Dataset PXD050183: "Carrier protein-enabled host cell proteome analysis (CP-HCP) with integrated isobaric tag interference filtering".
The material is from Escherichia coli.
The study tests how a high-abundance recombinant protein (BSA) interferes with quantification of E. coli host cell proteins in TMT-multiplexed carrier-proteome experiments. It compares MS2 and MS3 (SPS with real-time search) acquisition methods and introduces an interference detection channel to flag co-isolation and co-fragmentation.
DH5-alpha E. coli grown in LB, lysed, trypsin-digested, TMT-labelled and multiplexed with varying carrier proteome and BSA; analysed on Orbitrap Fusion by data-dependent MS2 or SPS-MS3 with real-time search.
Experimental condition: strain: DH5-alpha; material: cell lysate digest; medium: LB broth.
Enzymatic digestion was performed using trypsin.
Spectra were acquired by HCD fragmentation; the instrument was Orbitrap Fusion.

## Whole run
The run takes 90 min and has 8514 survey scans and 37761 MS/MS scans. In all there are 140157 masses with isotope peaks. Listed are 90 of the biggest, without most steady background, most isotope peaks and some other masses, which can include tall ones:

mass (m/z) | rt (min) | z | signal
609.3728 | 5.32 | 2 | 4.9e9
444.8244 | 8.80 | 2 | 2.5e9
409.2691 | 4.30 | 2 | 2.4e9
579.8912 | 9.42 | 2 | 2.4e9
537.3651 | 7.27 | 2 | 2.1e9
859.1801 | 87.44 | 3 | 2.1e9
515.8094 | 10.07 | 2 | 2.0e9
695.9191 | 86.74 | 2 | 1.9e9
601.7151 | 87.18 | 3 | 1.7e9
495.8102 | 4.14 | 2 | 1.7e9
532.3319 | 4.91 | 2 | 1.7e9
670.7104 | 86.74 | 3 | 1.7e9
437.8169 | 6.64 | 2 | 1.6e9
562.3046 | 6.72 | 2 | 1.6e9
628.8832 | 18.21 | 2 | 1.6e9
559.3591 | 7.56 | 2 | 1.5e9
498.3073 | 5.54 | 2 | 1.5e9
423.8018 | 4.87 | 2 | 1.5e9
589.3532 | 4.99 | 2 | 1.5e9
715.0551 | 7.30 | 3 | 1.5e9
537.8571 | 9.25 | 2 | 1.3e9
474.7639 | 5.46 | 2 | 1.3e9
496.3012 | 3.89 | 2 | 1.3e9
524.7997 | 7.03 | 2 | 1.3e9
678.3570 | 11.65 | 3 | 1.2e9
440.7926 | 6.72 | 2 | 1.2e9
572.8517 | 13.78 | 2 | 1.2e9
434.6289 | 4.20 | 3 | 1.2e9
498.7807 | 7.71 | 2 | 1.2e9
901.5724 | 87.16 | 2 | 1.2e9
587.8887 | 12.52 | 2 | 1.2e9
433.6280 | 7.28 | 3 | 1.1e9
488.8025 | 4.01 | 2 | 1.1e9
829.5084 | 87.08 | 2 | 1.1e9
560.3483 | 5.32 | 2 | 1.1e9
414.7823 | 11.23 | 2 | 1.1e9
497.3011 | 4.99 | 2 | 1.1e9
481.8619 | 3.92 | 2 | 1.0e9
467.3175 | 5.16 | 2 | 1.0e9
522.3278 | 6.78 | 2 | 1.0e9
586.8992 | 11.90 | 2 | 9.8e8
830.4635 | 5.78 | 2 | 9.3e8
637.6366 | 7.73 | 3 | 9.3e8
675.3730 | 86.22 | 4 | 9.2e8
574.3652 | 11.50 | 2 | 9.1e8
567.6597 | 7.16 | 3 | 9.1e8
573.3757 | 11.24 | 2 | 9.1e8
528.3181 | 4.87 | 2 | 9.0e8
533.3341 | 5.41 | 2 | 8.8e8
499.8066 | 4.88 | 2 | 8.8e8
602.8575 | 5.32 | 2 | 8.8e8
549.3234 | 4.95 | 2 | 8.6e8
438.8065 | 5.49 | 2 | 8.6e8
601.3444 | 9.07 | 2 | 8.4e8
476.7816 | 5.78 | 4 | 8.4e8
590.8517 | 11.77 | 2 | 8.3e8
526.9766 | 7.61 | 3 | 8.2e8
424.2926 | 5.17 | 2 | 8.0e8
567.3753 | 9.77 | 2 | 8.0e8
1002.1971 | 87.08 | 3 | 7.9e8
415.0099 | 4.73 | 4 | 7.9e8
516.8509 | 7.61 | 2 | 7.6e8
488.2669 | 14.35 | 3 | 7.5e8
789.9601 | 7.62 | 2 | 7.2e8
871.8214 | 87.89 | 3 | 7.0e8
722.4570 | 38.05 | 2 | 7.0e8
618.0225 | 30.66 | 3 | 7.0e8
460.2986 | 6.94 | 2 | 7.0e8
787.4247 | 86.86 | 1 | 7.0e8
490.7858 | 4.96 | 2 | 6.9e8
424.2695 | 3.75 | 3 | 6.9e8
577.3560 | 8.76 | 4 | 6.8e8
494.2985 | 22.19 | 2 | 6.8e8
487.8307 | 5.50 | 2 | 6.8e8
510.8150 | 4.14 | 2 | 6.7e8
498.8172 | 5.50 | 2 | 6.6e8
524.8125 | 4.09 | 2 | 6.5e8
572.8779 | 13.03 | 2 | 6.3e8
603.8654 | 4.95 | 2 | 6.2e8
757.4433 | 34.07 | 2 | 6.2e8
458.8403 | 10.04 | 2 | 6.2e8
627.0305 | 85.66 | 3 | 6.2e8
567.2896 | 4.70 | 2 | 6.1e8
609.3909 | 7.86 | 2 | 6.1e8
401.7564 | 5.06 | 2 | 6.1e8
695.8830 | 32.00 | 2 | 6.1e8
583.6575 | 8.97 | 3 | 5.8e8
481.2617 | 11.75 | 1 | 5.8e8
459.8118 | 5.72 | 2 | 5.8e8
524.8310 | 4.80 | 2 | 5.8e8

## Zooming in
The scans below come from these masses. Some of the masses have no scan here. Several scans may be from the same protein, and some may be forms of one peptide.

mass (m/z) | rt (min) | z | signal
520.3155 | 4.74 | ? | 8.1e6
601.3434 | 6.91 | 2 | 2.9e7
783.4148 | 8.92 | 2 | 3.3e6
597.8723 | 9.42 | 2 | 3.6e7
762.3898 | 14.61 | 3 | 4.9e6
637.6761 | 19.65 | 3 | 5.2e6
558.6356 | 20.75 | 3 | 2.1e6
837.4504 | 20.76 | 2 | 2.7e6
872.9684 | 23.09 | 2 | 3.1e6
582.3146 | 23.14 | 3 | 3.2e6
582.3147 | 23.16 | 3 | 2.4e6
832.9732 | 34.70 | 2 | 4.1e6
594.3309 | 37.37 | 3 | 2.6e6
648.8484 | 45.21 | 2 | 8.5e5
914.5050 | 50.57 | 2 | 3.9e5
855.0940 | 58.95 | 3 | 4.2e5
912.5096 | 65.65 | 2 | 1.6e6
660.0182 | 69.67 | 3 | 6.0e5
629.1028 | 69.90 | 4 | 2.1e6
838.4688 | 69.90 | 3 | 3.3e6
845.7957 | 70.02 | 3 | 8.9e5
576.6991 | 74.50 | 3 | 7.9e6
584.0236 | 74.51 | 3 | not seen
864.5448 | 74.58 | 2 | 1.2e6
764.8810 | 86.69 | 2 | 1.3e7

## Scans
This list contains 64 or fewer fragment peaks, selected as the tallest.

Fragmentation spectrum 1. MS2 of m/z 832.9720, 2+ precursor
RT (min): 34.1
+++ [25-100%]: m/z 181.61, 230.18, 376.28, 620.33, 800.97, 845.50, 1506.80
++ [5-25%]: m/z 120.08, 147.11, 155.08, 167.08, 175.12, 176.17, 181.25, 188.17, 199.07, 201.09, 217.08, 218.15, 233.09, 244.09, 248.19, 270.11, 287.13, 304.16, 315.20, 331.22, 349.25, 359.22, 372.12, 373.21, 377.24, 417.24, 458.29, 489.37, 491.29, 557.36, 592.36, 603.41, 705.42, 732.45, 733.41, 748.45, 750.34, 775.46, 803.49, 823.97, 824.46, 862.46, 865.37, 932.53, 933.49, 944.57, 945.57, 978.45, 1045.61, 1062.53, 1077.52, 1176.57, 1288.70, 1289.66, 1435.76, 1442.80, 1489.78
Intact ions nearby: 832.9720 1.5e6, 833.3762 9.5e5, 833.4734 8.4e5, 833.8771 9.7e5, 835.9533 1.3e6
Shortlist: {"[TMT6plex]-FNELEAENIK[TMT6plex]": 0.99}
Source protein: Glucosamine-6-phosphate deaminase (nagB, P0A760)
Fragment ions: y1 (376.28) | y2 (489.37) | y3 (603.41) | y4 (732.45) | y5 (803.49) | y6 (932.53) | y7 (1045.61) | y9 (1288.70) | b1 (377.24) | b2 (491.29) | b3 (620.33) | b4 (733.41) | b5 (862.46) | b6 (933.49) | b7 (1062.53) | b8 (1176.57) | b9 (1289.66) | a1 (349.25) | a4 (705.42) | p-H2O²⁺ (823.97) | p-NH3²⁺ (824.46) | immonium F (120.08)

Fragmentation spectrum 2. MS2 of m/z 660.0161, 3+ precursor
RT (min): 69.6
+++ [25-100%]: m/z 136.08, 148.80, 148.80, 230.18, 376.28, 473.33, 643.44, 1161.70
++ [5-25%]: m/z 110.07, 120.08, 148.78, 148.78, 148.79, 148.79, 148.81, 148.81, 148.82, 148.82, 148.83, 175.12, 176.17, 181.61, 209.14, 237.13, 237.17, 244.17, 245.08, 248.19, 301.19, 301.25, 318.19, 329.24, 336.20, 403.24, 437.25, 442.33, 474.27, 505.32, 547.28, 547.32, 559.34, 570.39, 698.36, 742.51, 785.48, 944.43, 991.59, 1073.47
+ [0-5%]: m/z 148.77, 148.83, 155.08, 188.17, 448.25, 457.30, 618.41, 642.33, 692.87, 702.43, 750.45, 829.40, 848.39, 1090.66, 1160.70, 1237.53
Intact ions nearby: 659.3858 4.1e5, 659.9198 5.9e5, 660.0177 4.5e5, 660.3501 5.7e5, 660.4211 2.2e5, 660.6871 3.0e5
Shortlist: {"HVVTFNMDEYVGLPK[TMT6plex]": 0.99}
Source protein: Glucosamine-6-phosphate deaminase (nagB, P0A760)
Fragment ions: y2 (473.33) | y2²⁺ (237.17) | y4 (643.44) | y5 (742.51) | b2 (237.13) | b3 (336.20) | b4 (437.25) | b6 (698.36) | b7 (829.40) | b8 (944.43) | b9 (1073.47) | b3-H2O (318.19) | a2 (209.14) | immonium H (110.07) | immonium F (120.08) | immonium Y (136.08)

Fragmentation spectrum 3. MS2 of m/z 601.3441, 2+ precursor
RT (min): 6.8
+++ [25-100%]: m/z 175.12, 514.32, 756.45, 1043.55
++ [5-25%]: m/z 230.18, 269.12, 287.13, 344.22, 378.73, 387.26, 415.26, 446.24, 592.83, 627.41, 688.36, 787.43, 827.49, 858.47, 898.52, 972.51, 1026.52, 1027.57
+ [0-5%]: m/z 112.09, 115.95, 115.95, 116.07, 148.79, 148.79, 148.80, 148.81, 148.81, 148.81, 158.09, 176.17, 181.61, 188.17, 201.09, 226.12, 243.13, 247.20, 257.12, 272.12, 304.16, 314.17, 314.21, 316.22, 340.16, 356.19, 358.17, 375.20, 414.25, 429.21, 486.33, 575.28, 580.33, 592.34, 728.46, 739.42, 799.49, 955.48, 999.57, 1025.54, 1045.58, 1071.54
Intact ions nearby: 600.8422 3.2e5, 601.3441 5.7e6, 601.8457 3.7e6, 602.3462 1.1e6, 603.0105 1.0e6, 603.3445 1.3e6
Shortlist: {"[TMT6plex]-NAVIEAAER": 0.99}
Source protein: Glutamate-1-semialdehyde 2,1-aminomutase (hemL, P23893)
Fragment ions: y1 (175.12) | y2 (304.16) | y3 (375.20) | y4 (446.24) | y5 (575.28) | y6 (688.36) | y7 (787.43) | y8 (858.47) | b1 (344.22) | b2 (415.26) | b3 (514.32) | b4 (627.41) | b5 (756.45) | b6 (827.49) | b7 (898.52) | b8 (1027.57) | y1-NH3 (158.09) | y2-NH3 (287.13) | y3-NH3 (358.17) | y4-NH3 (429.21) | b5-NH3 (739.42) | a1 (316.22) | a2 (387.26) | a3 (486.33) | a5 (728.46) | a6 (799.49) | a8 (999.57) | p-H2O²⁺ (592.34) | p-NH3²⁺ (592.83) | internal EA (201.09) | internal IE (243.13) | internal EAA (272.12) | internal IEA (314.17) | immonium R-NH3 (112.09)

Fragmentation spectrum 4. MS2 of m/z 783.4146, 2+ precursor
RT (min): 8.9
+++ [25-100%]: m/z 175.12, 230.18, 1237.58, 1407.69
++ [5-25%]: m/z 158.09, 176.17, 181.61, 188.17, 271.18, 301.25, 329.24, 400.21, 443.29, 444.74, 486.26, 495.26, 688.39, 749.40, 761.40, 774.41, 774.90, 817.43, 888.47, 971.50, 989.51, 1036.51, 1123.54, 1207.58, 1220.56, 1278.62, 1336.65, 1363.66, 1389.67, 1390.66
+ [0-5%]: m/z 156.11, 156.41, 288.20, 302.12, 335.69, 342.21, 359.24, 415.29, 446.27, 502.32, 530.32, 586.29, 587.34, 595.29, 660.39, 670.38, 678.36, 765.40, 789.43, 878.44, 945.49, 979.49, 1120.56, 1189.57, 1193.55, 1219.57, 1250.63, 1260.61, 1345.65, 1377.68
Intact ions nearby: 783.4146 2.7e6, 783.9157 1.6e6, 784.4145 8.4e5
Shortlist: {"[TMT6plex]-VNSGTEATMSAIR": 0.99}
Source protein: Glutamate-1-semialdehyde 2,1-aminomutase (hemL, P23893)
Fragment ions: y1 (175.12) | y2 (288.20) | y3 (359.24) | y4 (446.27) | y6 (678.36) | y7 (749.40) | y8 (878.44) | y9 (979.49) | y10 (1036.51) | y11 (1123.54) | y12 (1237.58) | b1 (329.24) | b2 (443.29) | b3 (530.32) | b4 (587.34) | b5 (688.39) | b6 (817.43) | b7 (888.47) | b8 (989.51) | b9 (1120.56) | b10 (1207.58) | b11 (1278.62) | y1-NH3 (158.09) | y2-NH3 (271.18) | y3-NH3 (342.21) | y12-H2O (1219.57) | y12-NH3 (1220.56) | b5-H2O (670.38) | b8-H2O (971.50) | b10-H2O (1189.57) | b11-H2O (1260.61) | a1 (301.25) | a2 (415.29) | a3 (502.32) | a6 (789.43) | a11 (1250.63) | p-H2O²⁺ (774.41) | p-NH3²⁺ (774.90)

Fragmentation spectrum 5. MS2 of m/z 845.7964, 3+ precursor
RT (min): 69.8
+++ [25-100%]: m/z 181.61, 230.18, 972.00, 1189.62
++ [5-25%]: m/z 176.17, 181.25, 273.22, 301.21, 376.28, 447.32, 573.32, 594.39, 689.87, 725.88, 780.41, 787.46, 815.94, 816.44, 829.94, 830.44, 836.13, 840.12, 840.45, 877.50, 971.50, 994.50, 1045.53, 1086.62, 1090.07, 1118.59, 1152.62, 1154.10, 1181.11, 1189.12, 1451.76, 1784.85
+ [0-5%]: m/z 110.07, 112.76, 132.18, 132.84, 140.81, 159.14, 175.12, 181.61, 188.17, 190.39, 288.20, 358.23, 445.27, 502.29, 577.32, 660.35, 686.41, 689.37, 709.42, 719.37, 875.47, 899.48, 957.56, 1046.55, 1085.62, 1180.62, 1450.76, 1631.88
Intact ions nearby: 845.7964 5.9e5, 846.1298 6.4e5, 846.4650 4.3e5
Shortlist: {"[TMT6plex]-AGSGALTLGQPNSPGVPADFAK[TMT6plex] with a sodium ion in place of a proton (+21.982 Da) (unlocalised)": 0.90}
Source protein: Glutamate-1-semialdehyde 2,1-aminomutase (hemL, P23893)
Fragment ions: y1 (376.28) | y2 (447.32) | y3 (594.39) | y6 (899.48) | y9 (1152.62) | y12 (1450.76) | y12²⁺ (725.88) | b1 (301.21) | b2 (358.23) | b3 (445.27) | b4 (502.29) | b5 (573.32) | b6 (686.41) | b7 (787.46) | b9 (957.56) | b10 (1085.62) | a1 (273.22) | p-NH3³⁺ (840.12) | p-NH3³⁺ isotope (840.45)

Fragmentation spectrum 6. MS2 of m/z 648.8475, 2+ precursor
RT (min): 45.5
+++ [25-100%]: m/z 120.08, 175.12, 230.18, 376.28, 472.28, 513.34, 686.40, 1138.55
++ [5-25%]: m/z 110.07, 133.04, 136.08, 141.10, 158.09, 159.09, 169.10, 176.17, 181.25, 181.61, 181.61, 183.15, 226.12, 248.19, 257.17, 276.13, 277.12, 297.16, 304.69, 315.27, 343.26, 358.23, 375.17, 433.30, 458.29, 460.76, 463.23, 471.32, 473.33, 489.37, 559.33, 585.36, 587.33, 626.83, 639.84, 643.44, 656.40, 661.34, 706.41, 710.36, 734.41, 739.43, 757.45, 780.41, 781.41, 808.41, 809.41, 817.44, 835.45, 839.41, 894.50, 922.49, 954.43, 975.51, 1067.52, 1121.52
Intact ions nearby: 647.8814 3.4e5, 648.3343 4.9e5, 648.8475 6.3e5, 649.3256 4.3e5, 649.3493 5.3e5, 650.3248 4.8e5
Shortlist: {"[TMT6plex]-IDEVMTGFR": 0.99}
Source protein: Glutamate-1-semialdehyde 2,1-aminomutase (hemL, P23893)
Fragment ions: y1 (175.12) | y6 (710.36) | y7 (839.41) | y8 (954.43) | b1 (343.26) | b2 (458.29) | b3 (587.33) | b4 (686.40) | b5 (817.44) | b7 (975.51) | y1-NH3 (158.09) | y4-NH3 (463.23) | a1 (315.27) | a3 (559.33) | p-H2O²⁺ (639.84) | immonium F (120.08)

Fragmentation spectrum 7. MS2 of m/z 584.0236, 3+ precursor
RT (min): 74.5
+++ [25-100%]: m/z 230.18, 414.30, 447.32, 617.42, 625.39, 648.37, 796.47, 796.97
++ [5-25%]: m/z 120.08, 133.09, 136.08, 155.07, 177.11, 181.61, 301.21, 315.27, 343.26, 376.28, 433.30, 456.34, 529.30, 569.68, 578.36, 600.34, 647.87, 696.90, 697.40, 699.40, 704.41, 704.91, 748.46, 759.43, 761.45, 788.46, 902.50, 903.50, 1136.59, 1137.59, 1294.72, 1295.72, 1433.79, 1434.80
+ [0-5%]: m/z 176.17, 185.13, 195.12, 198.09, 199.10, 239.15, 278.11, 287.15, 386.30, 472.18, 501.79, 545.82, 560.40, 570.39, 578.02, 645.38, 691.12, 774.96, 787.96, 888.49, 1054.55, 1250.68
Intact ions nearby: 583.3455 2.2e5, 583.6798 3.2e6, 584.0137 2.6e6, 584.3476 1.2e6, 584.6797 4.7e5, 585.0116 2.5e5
Shortlist: no reliable match

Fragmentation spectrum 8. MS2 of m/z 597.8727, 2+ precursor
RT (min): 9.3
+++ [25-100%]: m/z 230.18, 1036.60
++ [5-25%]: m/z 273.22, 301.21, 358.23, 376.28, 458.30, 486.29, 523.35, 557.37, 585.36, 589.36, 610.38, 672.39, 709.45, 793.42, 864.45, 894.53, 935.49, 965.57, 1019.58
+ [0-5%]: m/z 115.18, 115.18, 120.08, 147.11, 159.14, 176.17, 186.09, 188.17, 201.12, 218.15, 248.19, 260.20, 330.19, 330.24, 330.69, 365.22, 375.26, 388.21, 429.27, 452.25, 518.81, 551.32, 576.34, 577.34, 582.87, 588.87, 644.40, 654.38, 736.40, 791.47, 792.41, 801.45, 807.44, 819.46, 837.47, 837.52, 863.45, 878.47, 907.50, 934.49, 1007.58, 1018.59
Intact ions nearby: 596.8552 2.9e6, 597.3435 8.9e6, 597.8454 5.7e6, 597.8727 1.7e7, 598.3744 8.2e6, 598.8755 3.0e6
Shortlist: {"[TMT6plex]-AGQVSFK[TMT6plex]": 0.99}
Source protein: Glucosamine-6-phosphate deaminase (nagB, P0A760)
Fragment ions: y1 (376.28) | y2 (523.35) | y3 (610.38) | y4 (709.45) | y5 (837.52) | y6 (894.53) | b1 (301.21) | b2 (358.23) | b3 (486.29) | b4 (585.36) | b5 (672.39) | b6 (819.46) | b5-H2O (654.38) | b6-H2O (801.45) | a1 (273.22) | a2 (330.24) | a3 (458.30) | a4 (557.37) | a5 (644.40) | a6 (791.47) | p-H2O²⁺ (588.87) | p-NH3²⁺ (589.36) | immonium F (120.08)

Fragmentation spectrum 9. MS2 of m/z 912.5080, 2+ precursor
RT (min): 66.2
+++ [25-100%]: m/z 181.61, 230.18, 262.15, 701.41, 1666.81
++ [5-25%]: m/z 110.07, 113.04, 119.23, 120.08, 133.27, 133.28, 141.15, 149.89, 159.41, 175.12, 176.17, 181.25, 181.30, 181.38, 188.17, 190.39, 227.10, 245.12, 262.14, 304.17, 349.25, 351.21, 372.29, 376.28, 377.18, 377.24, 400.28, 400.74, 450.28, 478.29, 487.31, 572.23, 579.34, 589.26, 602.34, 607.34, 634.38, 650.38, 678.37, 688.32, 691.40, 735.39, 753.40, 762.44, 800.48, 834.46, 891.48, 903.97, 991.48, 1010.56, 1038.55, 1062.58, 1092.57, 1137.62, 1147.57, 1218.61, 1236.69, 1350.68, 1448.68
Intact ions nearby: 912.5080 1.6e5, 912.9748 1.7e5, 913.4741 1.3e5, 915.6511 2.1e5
Shortlist: {"[TMT6plex]-GLSFGAPTEMEVK[TMT6plex]": 0.90}
Source protein: Glutamate-1-semialdehyde 2,1-aminomutase (hemL, P23893)
Fragment ions: y1 (376.28) | y7 (1062.58) | b2 (400.28) | b3 (487.31) | b4 (634.38) | b5 (691.40) | b6 (762.44) | a2 (372.29) | immonium F (120.08)

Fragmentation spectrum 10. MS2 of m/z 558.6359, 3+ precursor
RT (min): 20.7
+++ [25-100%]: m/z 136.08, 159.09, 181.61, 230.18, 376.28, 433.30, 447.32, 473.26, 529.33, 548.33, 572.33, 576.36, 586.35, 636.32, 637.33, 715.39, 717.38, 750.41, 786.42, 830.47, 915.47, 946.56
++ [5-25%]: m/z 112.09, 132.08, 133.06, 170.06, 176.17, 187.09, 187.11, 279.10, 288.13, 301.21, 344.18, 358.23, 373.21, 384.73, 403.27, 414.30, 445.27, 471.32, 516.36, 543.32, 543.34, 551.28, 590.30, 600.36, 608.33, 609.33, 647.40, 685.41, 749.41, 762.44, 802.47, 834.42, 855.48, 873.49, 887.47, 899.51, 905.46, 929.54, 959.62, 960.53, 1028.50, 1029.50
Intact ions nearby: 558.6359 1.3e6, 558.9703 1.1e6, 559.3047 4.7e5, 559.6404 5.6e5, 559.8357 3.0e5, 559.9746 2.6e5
Shortlist: {"[TMT6plex]-DGAYLYDVDGK[TMT6plex]": 0.99}
Source protein: Glutamate-1-semialdehyde 2,1-aminomutase (hemL, P23893)
Fragment ions: y1 (376.28) | y2 (433.30) | y3 (548.33) | y4 (647.40) | y5 (762.44) | b3 (473.26) | b4 (636.32) | b5 (749.41) | y5-NH3²⁺ (373.21) | a3 (445.27) | a4 (608.33) | immonium Y (136.08)

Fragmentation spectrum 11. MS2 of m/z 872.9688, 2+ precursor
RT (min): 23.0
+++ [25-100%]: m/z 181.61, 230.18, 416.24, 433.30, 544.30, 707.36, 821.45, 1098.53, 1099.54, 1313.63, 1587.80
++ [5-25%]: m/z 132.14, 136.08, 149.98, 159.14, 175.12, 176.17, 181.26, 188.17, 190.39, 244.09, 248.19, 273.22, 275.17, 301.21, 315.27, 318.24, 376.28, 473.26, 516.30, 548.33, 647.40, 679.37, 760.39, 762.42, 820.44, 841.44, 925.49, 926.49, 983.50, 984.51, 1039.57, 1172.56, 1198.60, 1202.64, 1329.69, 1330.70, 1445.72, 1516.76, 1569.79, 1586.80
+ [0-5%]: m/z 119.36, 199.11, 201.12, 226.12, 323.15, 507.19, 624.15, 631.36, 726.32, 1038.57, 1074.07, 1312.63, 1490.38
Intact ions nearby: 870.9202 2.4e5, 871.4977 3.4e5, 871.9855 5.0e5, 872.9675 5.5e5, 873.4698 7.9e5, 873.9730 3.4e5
Compared with scan 10, this peptide measures about 71.04 Da heavier. Recurring here: that scan's y1, y2, y3, y4 and y5. Shifted by that mass: that scan's b3 to 544.30 (b4 here), b4 to 707.36 (b5 here), b5 to 820.44 (b6 here).
Shortlist: {"[TMT6plex]-ADGAYLYDVDGK[TMT6plex]": 0.99}
Source protein: Glutamate-1-semialdehyde 2,1-aminomutase (hemL, P23893)
Fragment ions: y1 (376.28) | y2 (433.30) | y3 (548.33) | y4 (647.40) | y5 (762.42) | y6 (925.49) | y7 (1038.57) | y10 (1329.69) | b1 (301.21) | b2 (416.24) | b3 (473.26) | b4 (544.30) | b5 (707.36) | b6 (820.44) | b7 (983.50) | b8 (1098.53) | b10 (1312.63) | a1 (273.22) | a4 (516.30) | a5 (679.37) | internal DGA (244.09) | immonium Y (136.08) | b7 isotope (984.51)

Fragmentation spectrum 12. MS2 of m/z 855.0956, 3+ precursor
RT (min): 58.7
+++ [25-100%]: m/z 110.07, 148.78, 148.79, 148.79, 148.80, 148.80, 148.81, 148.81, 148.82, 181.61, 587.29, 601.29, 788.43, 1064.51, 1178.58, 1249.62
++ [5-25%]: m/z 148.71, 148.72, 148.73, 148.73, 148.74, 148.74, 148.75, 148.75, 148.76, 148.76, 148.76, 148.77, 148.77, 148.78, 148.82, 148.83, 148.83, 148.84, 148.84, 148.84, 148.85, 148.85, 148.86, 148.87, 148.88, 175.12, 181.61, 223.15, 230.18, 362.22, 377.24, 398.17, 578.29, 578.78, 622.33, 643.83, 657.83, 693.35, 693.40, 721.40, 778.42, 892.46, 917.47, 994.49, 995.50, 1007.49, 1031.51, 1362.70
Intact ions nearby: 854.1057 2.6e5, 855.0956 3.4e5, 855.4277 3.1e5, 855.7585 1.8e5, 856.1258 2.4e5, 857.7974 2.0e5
Shortlist: {"[TMT6plex]-FMGGVGNDGHIAFNEPASSLASR": 0.99}
Source protein: Glucosamine-6-phosphate deaminase (nagB, P0A760)
Fragment ions: y1 (175.12) | y8 (788.43) | y9 (917.47) | y10 (1031.51) | y11 (1178.58) | y12 (1249.62) | y13 (1362.70) | b1 (377.24) | b4 (622.33) | b5 (721.40) | b6 (778.42) | b7 (892.46) | b8 (1007.49) | b9 (1064.51) | b10²⁺ (601.29) | b11²⁺ (657.83) | b12²⁺ (693.35) | a5 (693.40) | immonium H (110.07)

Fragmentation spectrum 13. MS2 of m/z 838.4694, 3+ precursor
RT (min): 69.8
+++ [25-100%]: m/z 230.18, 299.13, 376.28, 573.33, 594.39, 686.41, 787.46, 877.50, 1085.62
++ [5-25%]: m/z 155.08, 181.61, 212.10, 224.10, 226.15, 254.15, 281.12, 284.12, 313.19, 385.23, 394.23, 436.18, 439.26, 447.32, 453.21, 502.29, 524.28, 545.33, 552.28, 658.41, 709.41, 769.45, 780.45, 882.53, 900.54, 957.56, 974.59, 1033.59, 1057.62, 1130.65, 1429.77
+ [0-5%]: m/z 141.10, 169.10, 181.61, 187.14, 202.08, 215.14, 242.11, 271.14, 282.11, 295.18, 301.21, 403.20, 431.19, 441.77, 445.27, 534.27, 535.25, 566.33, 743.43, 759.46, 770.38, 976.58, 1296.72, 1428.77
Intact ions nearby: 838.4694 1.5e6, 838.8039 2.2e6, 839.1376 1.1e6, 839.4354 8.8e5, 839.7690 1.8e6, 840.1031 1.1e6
Against scan 5, the neutral mass is about 21.98 Da lighter. The peaks in common include scan 5's b5, b6, b7, b9, b10, y1, y2 and y3. Shifted by that mass: that scan's y6 to 877.50, y9 to 1130.65, y12 to 1428.77.
Shortlist: {"[TMT6plex]-AGSGALTLGQPNSPGVPADFAK[TMT6plex]": 0.99}
Source protein: Glutamate-1-semialdehyde 2,1-aminomutase (hemL, P23893)
Fragment ions: y1 (376.28) | y2 (447.32) | y3 (594.39) | y4 (709.41) | y5 (780.45) | y6 (877.50) | y6²⁺ (439.26) | y7 (976.58) | y8 (1033.59) | y9 (1130.65) | y12 (1428.77) | b1 (301.21) | b3 (445.27) | b4 (502.29) | b5 (573.33) | b6 (686.41) | b7 (787.46) | b8 (900.54) | b9 (957.56) | b10 (1085.62) | b12 (1296.72) | b7-H2O (769.45) | b8-H2O (882.53) | a5 (545.33) | a6 (658.41) | a7 (759.46) | a10 (1057.62) | internal PA-CO (141.10) | internal PG (155.08) | internal PA (169.10) | internal LT-CO (187.14) | internal NS (202.08) | internal PN (212.10) | internal LT (215.14) | internal SPG-H2O (224.10) | internal SPG (242.11) | internal PGV (254.15) | internal PNS-H2O (281.12) | internal PAD (284.12) | internal PNS (299.13) | internal PNSPGV (552.28) | y12 isotope (1429.77)

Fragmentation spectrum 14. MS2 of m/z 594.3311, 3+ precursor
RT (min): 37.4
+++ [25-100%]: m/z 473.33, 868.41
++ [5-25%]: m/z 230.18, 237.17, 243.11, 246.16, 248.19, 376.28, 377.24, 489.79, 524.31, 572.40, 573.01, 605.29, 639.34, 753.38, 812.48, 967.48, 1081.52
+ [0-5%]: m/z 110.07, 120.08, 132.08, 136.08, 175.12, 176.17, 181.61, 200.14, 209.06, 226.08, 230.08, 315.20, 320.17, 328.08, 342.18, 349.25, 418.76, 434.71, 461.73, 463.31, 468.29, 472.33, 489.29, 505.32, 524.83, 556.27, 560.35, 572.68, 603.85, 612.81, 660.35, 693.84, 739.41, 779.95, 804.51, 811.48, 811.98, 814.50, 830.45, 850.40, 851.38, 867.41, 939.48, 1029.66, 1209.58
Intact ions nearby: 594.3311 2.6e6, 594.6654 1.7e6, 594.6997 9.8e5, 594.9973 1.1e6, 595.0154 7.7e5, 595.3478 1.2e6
Shortlist: {"[TMT6plex]-FFDNDVNQVPK[TMT6plex]": 0.99}
Source protein: Glucosamine-6-phosphate deaminase (nagB, P0A760)
Fragment ions: y1 (376.28) | y2 (473.33) | y2²⁺ (237.17) | y3 (572.40) | y5 (814.50) | b1 (377.24) | b2 (524.31) | b3 (639.34) | b4 (753.38) | b5 (868.41) | b6 (967.48) | b7 (1081.52) | b8 (1209.58) | b5-H2O (850.40) | b5-NH3 (851.38) | a1 (349.25) | a6 (939.48) | immonium F (120.08)

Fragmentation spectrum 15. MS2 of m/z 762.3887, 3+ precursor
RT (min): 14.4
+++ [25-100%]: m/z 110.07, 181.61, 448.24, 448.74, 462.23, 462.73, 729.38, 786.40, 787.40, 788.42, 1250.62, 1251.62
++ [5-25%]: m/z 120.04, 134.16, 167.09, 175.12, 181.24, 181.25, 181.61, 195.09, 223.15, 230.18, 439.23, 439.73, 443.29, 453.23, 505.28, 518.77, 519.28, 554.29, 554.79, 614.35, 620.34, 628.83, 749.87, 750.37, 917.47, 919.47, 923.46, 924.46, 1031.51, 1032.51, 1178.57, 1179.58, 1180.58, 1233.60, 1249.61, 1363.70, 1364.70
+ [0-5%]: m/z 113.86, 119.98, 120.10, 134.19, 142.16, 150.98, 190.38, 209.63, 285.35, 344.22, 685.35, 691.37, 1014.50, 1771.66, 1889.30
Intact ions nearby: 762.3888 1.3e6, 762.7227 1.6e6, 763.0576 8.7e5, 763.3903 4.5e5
Against scan 12, the neutral mass is about 278.12 Da lighter. Recurring here: that scan's y1, y8, y9, y10, y11 and y12. Moved by the same mass, divided by the ion's charge: that scan's b7 to 614.35 (b5 here), b8 to 729.38 (b6 here), b9 to 786.40 (b7 here), b10²⁺ to 462.23 (b8²⁺ here), b11²⁺ to 518.77 (b9²⁺ here).
Shortlist: {"[TMT6plex]-GGVGNDGHIAFNEPASSLASR": 0.99}
Source protein: Glucosamine-6-phosphate deaminase (nagB, P0A760)
Fragment ions: y1 (175.12) | y6 (620.34) | y7 (691.37) | y8 (788.42) | y9 (917.47) | y10 (1031.51) | y11 (1178.57) | y12 (1249.61) | y14²⁺ (750.37) | b2 (344.22) | b3 (443.29) | b5 (614.35) | b6 (729.38) | b7 (786.40) | b8 (923.46) | b8²⁺ (462.23) | b9²⁺ (518.77) | b10²⁺ (554.29) | y10-NH3 (1014.50) | b8-H2O²⁺ (453.23) | immonium H (110.07) | b10²⁺ isotope (554.79) | b8 isotope (924.46)

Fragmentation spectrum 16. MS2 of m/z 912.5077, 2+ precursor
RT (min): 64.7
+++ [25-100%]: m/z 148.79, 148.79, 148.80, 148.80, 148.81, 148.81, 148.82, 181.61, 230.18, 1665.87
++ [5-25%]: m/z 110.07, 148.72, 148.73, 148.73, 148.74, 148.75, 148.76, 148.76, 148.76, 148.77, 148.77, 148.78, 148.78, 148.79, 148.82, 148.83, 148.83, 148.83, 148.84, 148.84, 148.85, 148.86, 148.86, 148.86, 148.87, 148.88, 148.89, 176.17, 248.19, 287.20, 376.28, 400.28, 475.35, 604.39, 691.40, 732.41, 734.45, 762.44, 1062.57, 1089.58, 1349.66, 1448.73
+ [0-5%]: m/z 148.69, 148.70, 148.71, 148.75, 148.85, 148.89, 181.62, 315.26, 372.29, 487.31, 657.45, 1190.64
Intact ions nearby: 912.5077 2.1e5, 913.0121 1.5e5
The same precursor as scan 9, but 2 min earlier. Shared peaks include scan 9's b2, b3, b5, b6, y1 and y7.
Shortlist: {"[TMT6plex]-GLSFGAPTEMEVK[TMT6plex]": 0.90}
Source protein: Glutamate-1-semialdehyde 2,1-aminomutase (hemL, P23893)
Fragment ions: y1 (376.28) | y2 (475.35) | y3 (604.39) | y7 (1062.57) | y9 (1190.64) | b1 (287.20) | b2 (400.28) | b3 (487.31) | b5 (691.40) | b6 (762.44) | b9 (1089.58) | b11 (1349.66) | b12 (1448.73) | a2 (372.29) | a6 (734.45)

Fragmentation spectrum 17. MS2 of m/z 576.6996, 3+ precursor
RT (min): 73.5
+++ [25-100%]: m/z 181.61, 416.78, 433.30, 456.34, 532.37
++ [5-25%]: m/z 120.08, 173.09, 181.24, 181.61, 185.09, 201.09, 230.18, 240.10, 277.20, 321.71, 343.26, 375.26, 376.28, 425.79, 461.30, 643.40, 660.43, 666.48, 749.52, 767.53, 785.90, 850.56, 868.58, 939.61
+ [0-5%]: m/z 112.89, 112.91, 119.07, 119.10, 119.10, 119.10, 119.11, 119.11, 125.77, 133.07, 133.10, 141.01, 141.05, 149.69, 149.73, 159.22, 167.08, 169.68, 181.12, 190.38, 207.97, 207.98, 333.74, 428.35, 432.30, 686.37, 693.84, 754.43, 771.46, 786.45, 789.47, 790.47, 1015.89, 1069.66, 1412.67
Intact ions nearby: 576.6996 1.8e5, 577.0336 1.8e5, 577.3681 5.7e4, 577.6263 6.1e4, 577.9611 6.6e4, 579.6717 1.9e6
Shortlist: {"[TMT6plex]-LIPLTTAEQVGK[TMT6plex]": 0.99}
Source protein: Glucosamine-6-phosphate deaminase (nagB, P0A760)
Fragment ions: y1 (376.28) | y2 (433.30) | y3 (532.37) | y4 (660.43) | y5 (789.47) | b1 (343.26) | b2 (456.34) | b4 (666.48) | b5 (767.53) | b6 (868.58) | b7 (939.61) | y4-NH3 (643.40) | y5-H2O (771.46) | b5-H2O (749.52) | b6-H2O (850.56) | a2 (428.35) | internal TA (173.09)

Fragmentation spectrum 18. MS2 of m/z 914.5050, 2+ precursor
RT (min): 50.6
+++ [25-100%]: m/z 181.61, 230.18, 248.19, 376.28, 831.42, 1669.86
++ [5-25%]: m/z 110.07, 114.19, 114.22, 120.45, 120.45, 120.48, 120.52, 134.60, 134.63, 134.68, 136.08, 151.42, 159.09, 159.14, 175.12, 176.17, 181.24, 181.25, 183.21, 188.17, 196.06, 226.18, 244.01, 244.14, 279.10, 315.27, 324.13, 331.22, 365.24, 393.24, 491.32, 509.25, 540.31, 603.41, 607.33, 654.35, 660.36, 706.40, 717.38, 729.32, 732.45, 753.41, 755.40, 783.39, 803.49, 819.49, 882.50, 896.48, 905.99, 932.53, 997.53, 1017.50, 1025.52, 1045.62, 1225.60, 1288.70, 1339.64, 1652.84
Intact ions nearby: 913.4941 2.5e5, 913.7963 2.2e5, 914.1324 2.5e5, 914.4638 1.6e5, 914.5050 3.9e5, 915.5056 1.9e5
Compared with scan 1, this peptide measures about 163.07 Da heavier. Shared peaks include scan 1's y1, y3, y4, y5, y6, y7 and y9. Shifted by that mass: scan 1's b1 to 540.31 (b2 here), b2 to 654.35 (b3 here), b3 to 783.39 (b4 here), b4 to 896.48 (b5 here), b5 to 1025.52 (b6 here).
Shortlist: {"[TMT6plex]-YFNELEAENIK[TMT6plex]": 0.99}
Source protein: Glucosamine-6-phosphate deaminase (nagB, P0A760)
Fragment ions: y1 (376.28) | y3 (603.41) | y4 (732.45) | y5 (803.49) | y6 (932.53) | y7 (1045.62) | y9 (1288.70) | b1 (393.24) | b2 (540.31) | b3 (654.35) | b4 (783.39) | b5 (896.48) | b6 (1025.52) | b8 (1225.60) | b9 (1339.64) | a1 (365.24) | a4 (755.40) | a6 (997.53) | p-NH3²⁺ (905.99) | immonium Y (136.08)

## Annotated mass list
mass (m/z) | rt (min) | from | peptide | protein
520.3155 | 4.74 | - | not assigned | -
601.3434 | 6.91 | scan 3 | [TMT6plex]-NAVIEAAER | hemL
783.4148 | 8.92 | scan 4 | [TMT6plex]-VNSGTEATMSAIR | hemL
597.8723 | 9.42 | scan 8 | [TMT6plex]-AGQVSFK[TMT6plex] | nagB
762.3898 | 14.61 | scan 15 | [TMT6plex]-GGVGNDGHIAFNEPASSLASR | nagB
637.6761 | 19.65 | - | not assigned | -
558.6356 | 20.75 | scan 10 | [TMT6plex]-DGAYLYDVDGK[TMT6plex] | hemL
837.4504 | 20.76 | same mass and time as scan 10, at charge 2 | [TMT6plex]-DGAYLYDVDGK[TMT6plex] | hemL
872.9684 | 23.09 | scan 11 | [TMT6plex]-ADGAYLYDVDGK[TMT6plex] | hemL
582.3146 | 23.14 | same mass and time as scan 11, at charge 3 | [TMT6plex]-ADGAYLYDVDGK[TMT6plex] | hemL
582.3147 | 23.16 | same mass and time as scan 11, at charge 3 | [TMT6plex]-ADGAYLYDVDGK[TMT6plex] | hemL
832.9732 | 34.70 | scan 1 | [TMT6plex]-FNELEAENIK[TMT6plex] | nagB
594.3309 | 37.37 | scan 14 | [TMT6plex]-FFDNDVNQVPK[TMT6plex] | nagB
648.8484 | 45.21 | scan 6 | [TMT6plex]-IDEVMTGFR | hemL
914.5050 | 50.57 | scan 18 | [TMT6plex]-YFNELEAENIK[TMT6plex] | nagB
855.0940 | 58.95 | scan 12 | [TMT6plex]-FMGGVGNDGHIAFNEPASSLASR | nagB
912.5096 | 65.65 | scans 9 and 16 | [TMT6plex]-GLSFGAPTEMEVK[TMT6plex] | hemL
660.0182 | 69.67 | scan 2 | HVVTFNMDEYVGLPK[TMT6plex] | nagB
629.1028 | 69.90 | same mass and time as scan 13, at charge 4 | [TMT6plex]-AGSGALTLGQPNSPGVPADFAK[TMT6plex] | hemL
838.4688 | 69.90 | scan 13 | [TMT6plex]-AGSGALTLGQPNSPGVPADFAK[TMT6plex] | hemL
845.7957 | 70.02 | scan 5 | [TMT6plex]-AGSGALTLGQPNSPGVPADFAK[TMT6plex] + a sodium ion in place of a proton (+21.982 Da) (site open) | hemL
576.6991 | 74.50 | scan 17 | [TMT6plex]-LIPLTTAEQVGK[TMT6plex] | nagB
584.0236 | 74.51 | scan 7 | not assigned | -
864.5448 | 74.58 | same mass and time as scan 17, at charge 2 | [TMT6plex]-LIPLTTAEQVGK[TMT6plex] | nagB
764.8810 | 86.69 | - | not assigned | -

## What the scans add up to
- Scans 1, 2, 8, 12, 14, 15, 17 and 18: 8 peptides of Glucosamine-6-phosphate deaminase (nagB, P0A760). These scans cover residues 3-14, 58-79, 134-156, 173-183 and 254-264 of its 266 residues.
- Scans 3, 4, 5, 6, 9, 10, 11, 13 and 16: 7 peptides of Glutamate-1-semialdehyde 2,1-aminomutase (hemL, P23893). These scans cover residues 39-50, 73-94, 112-124, 153-174 and 236-244 of its 426 residues.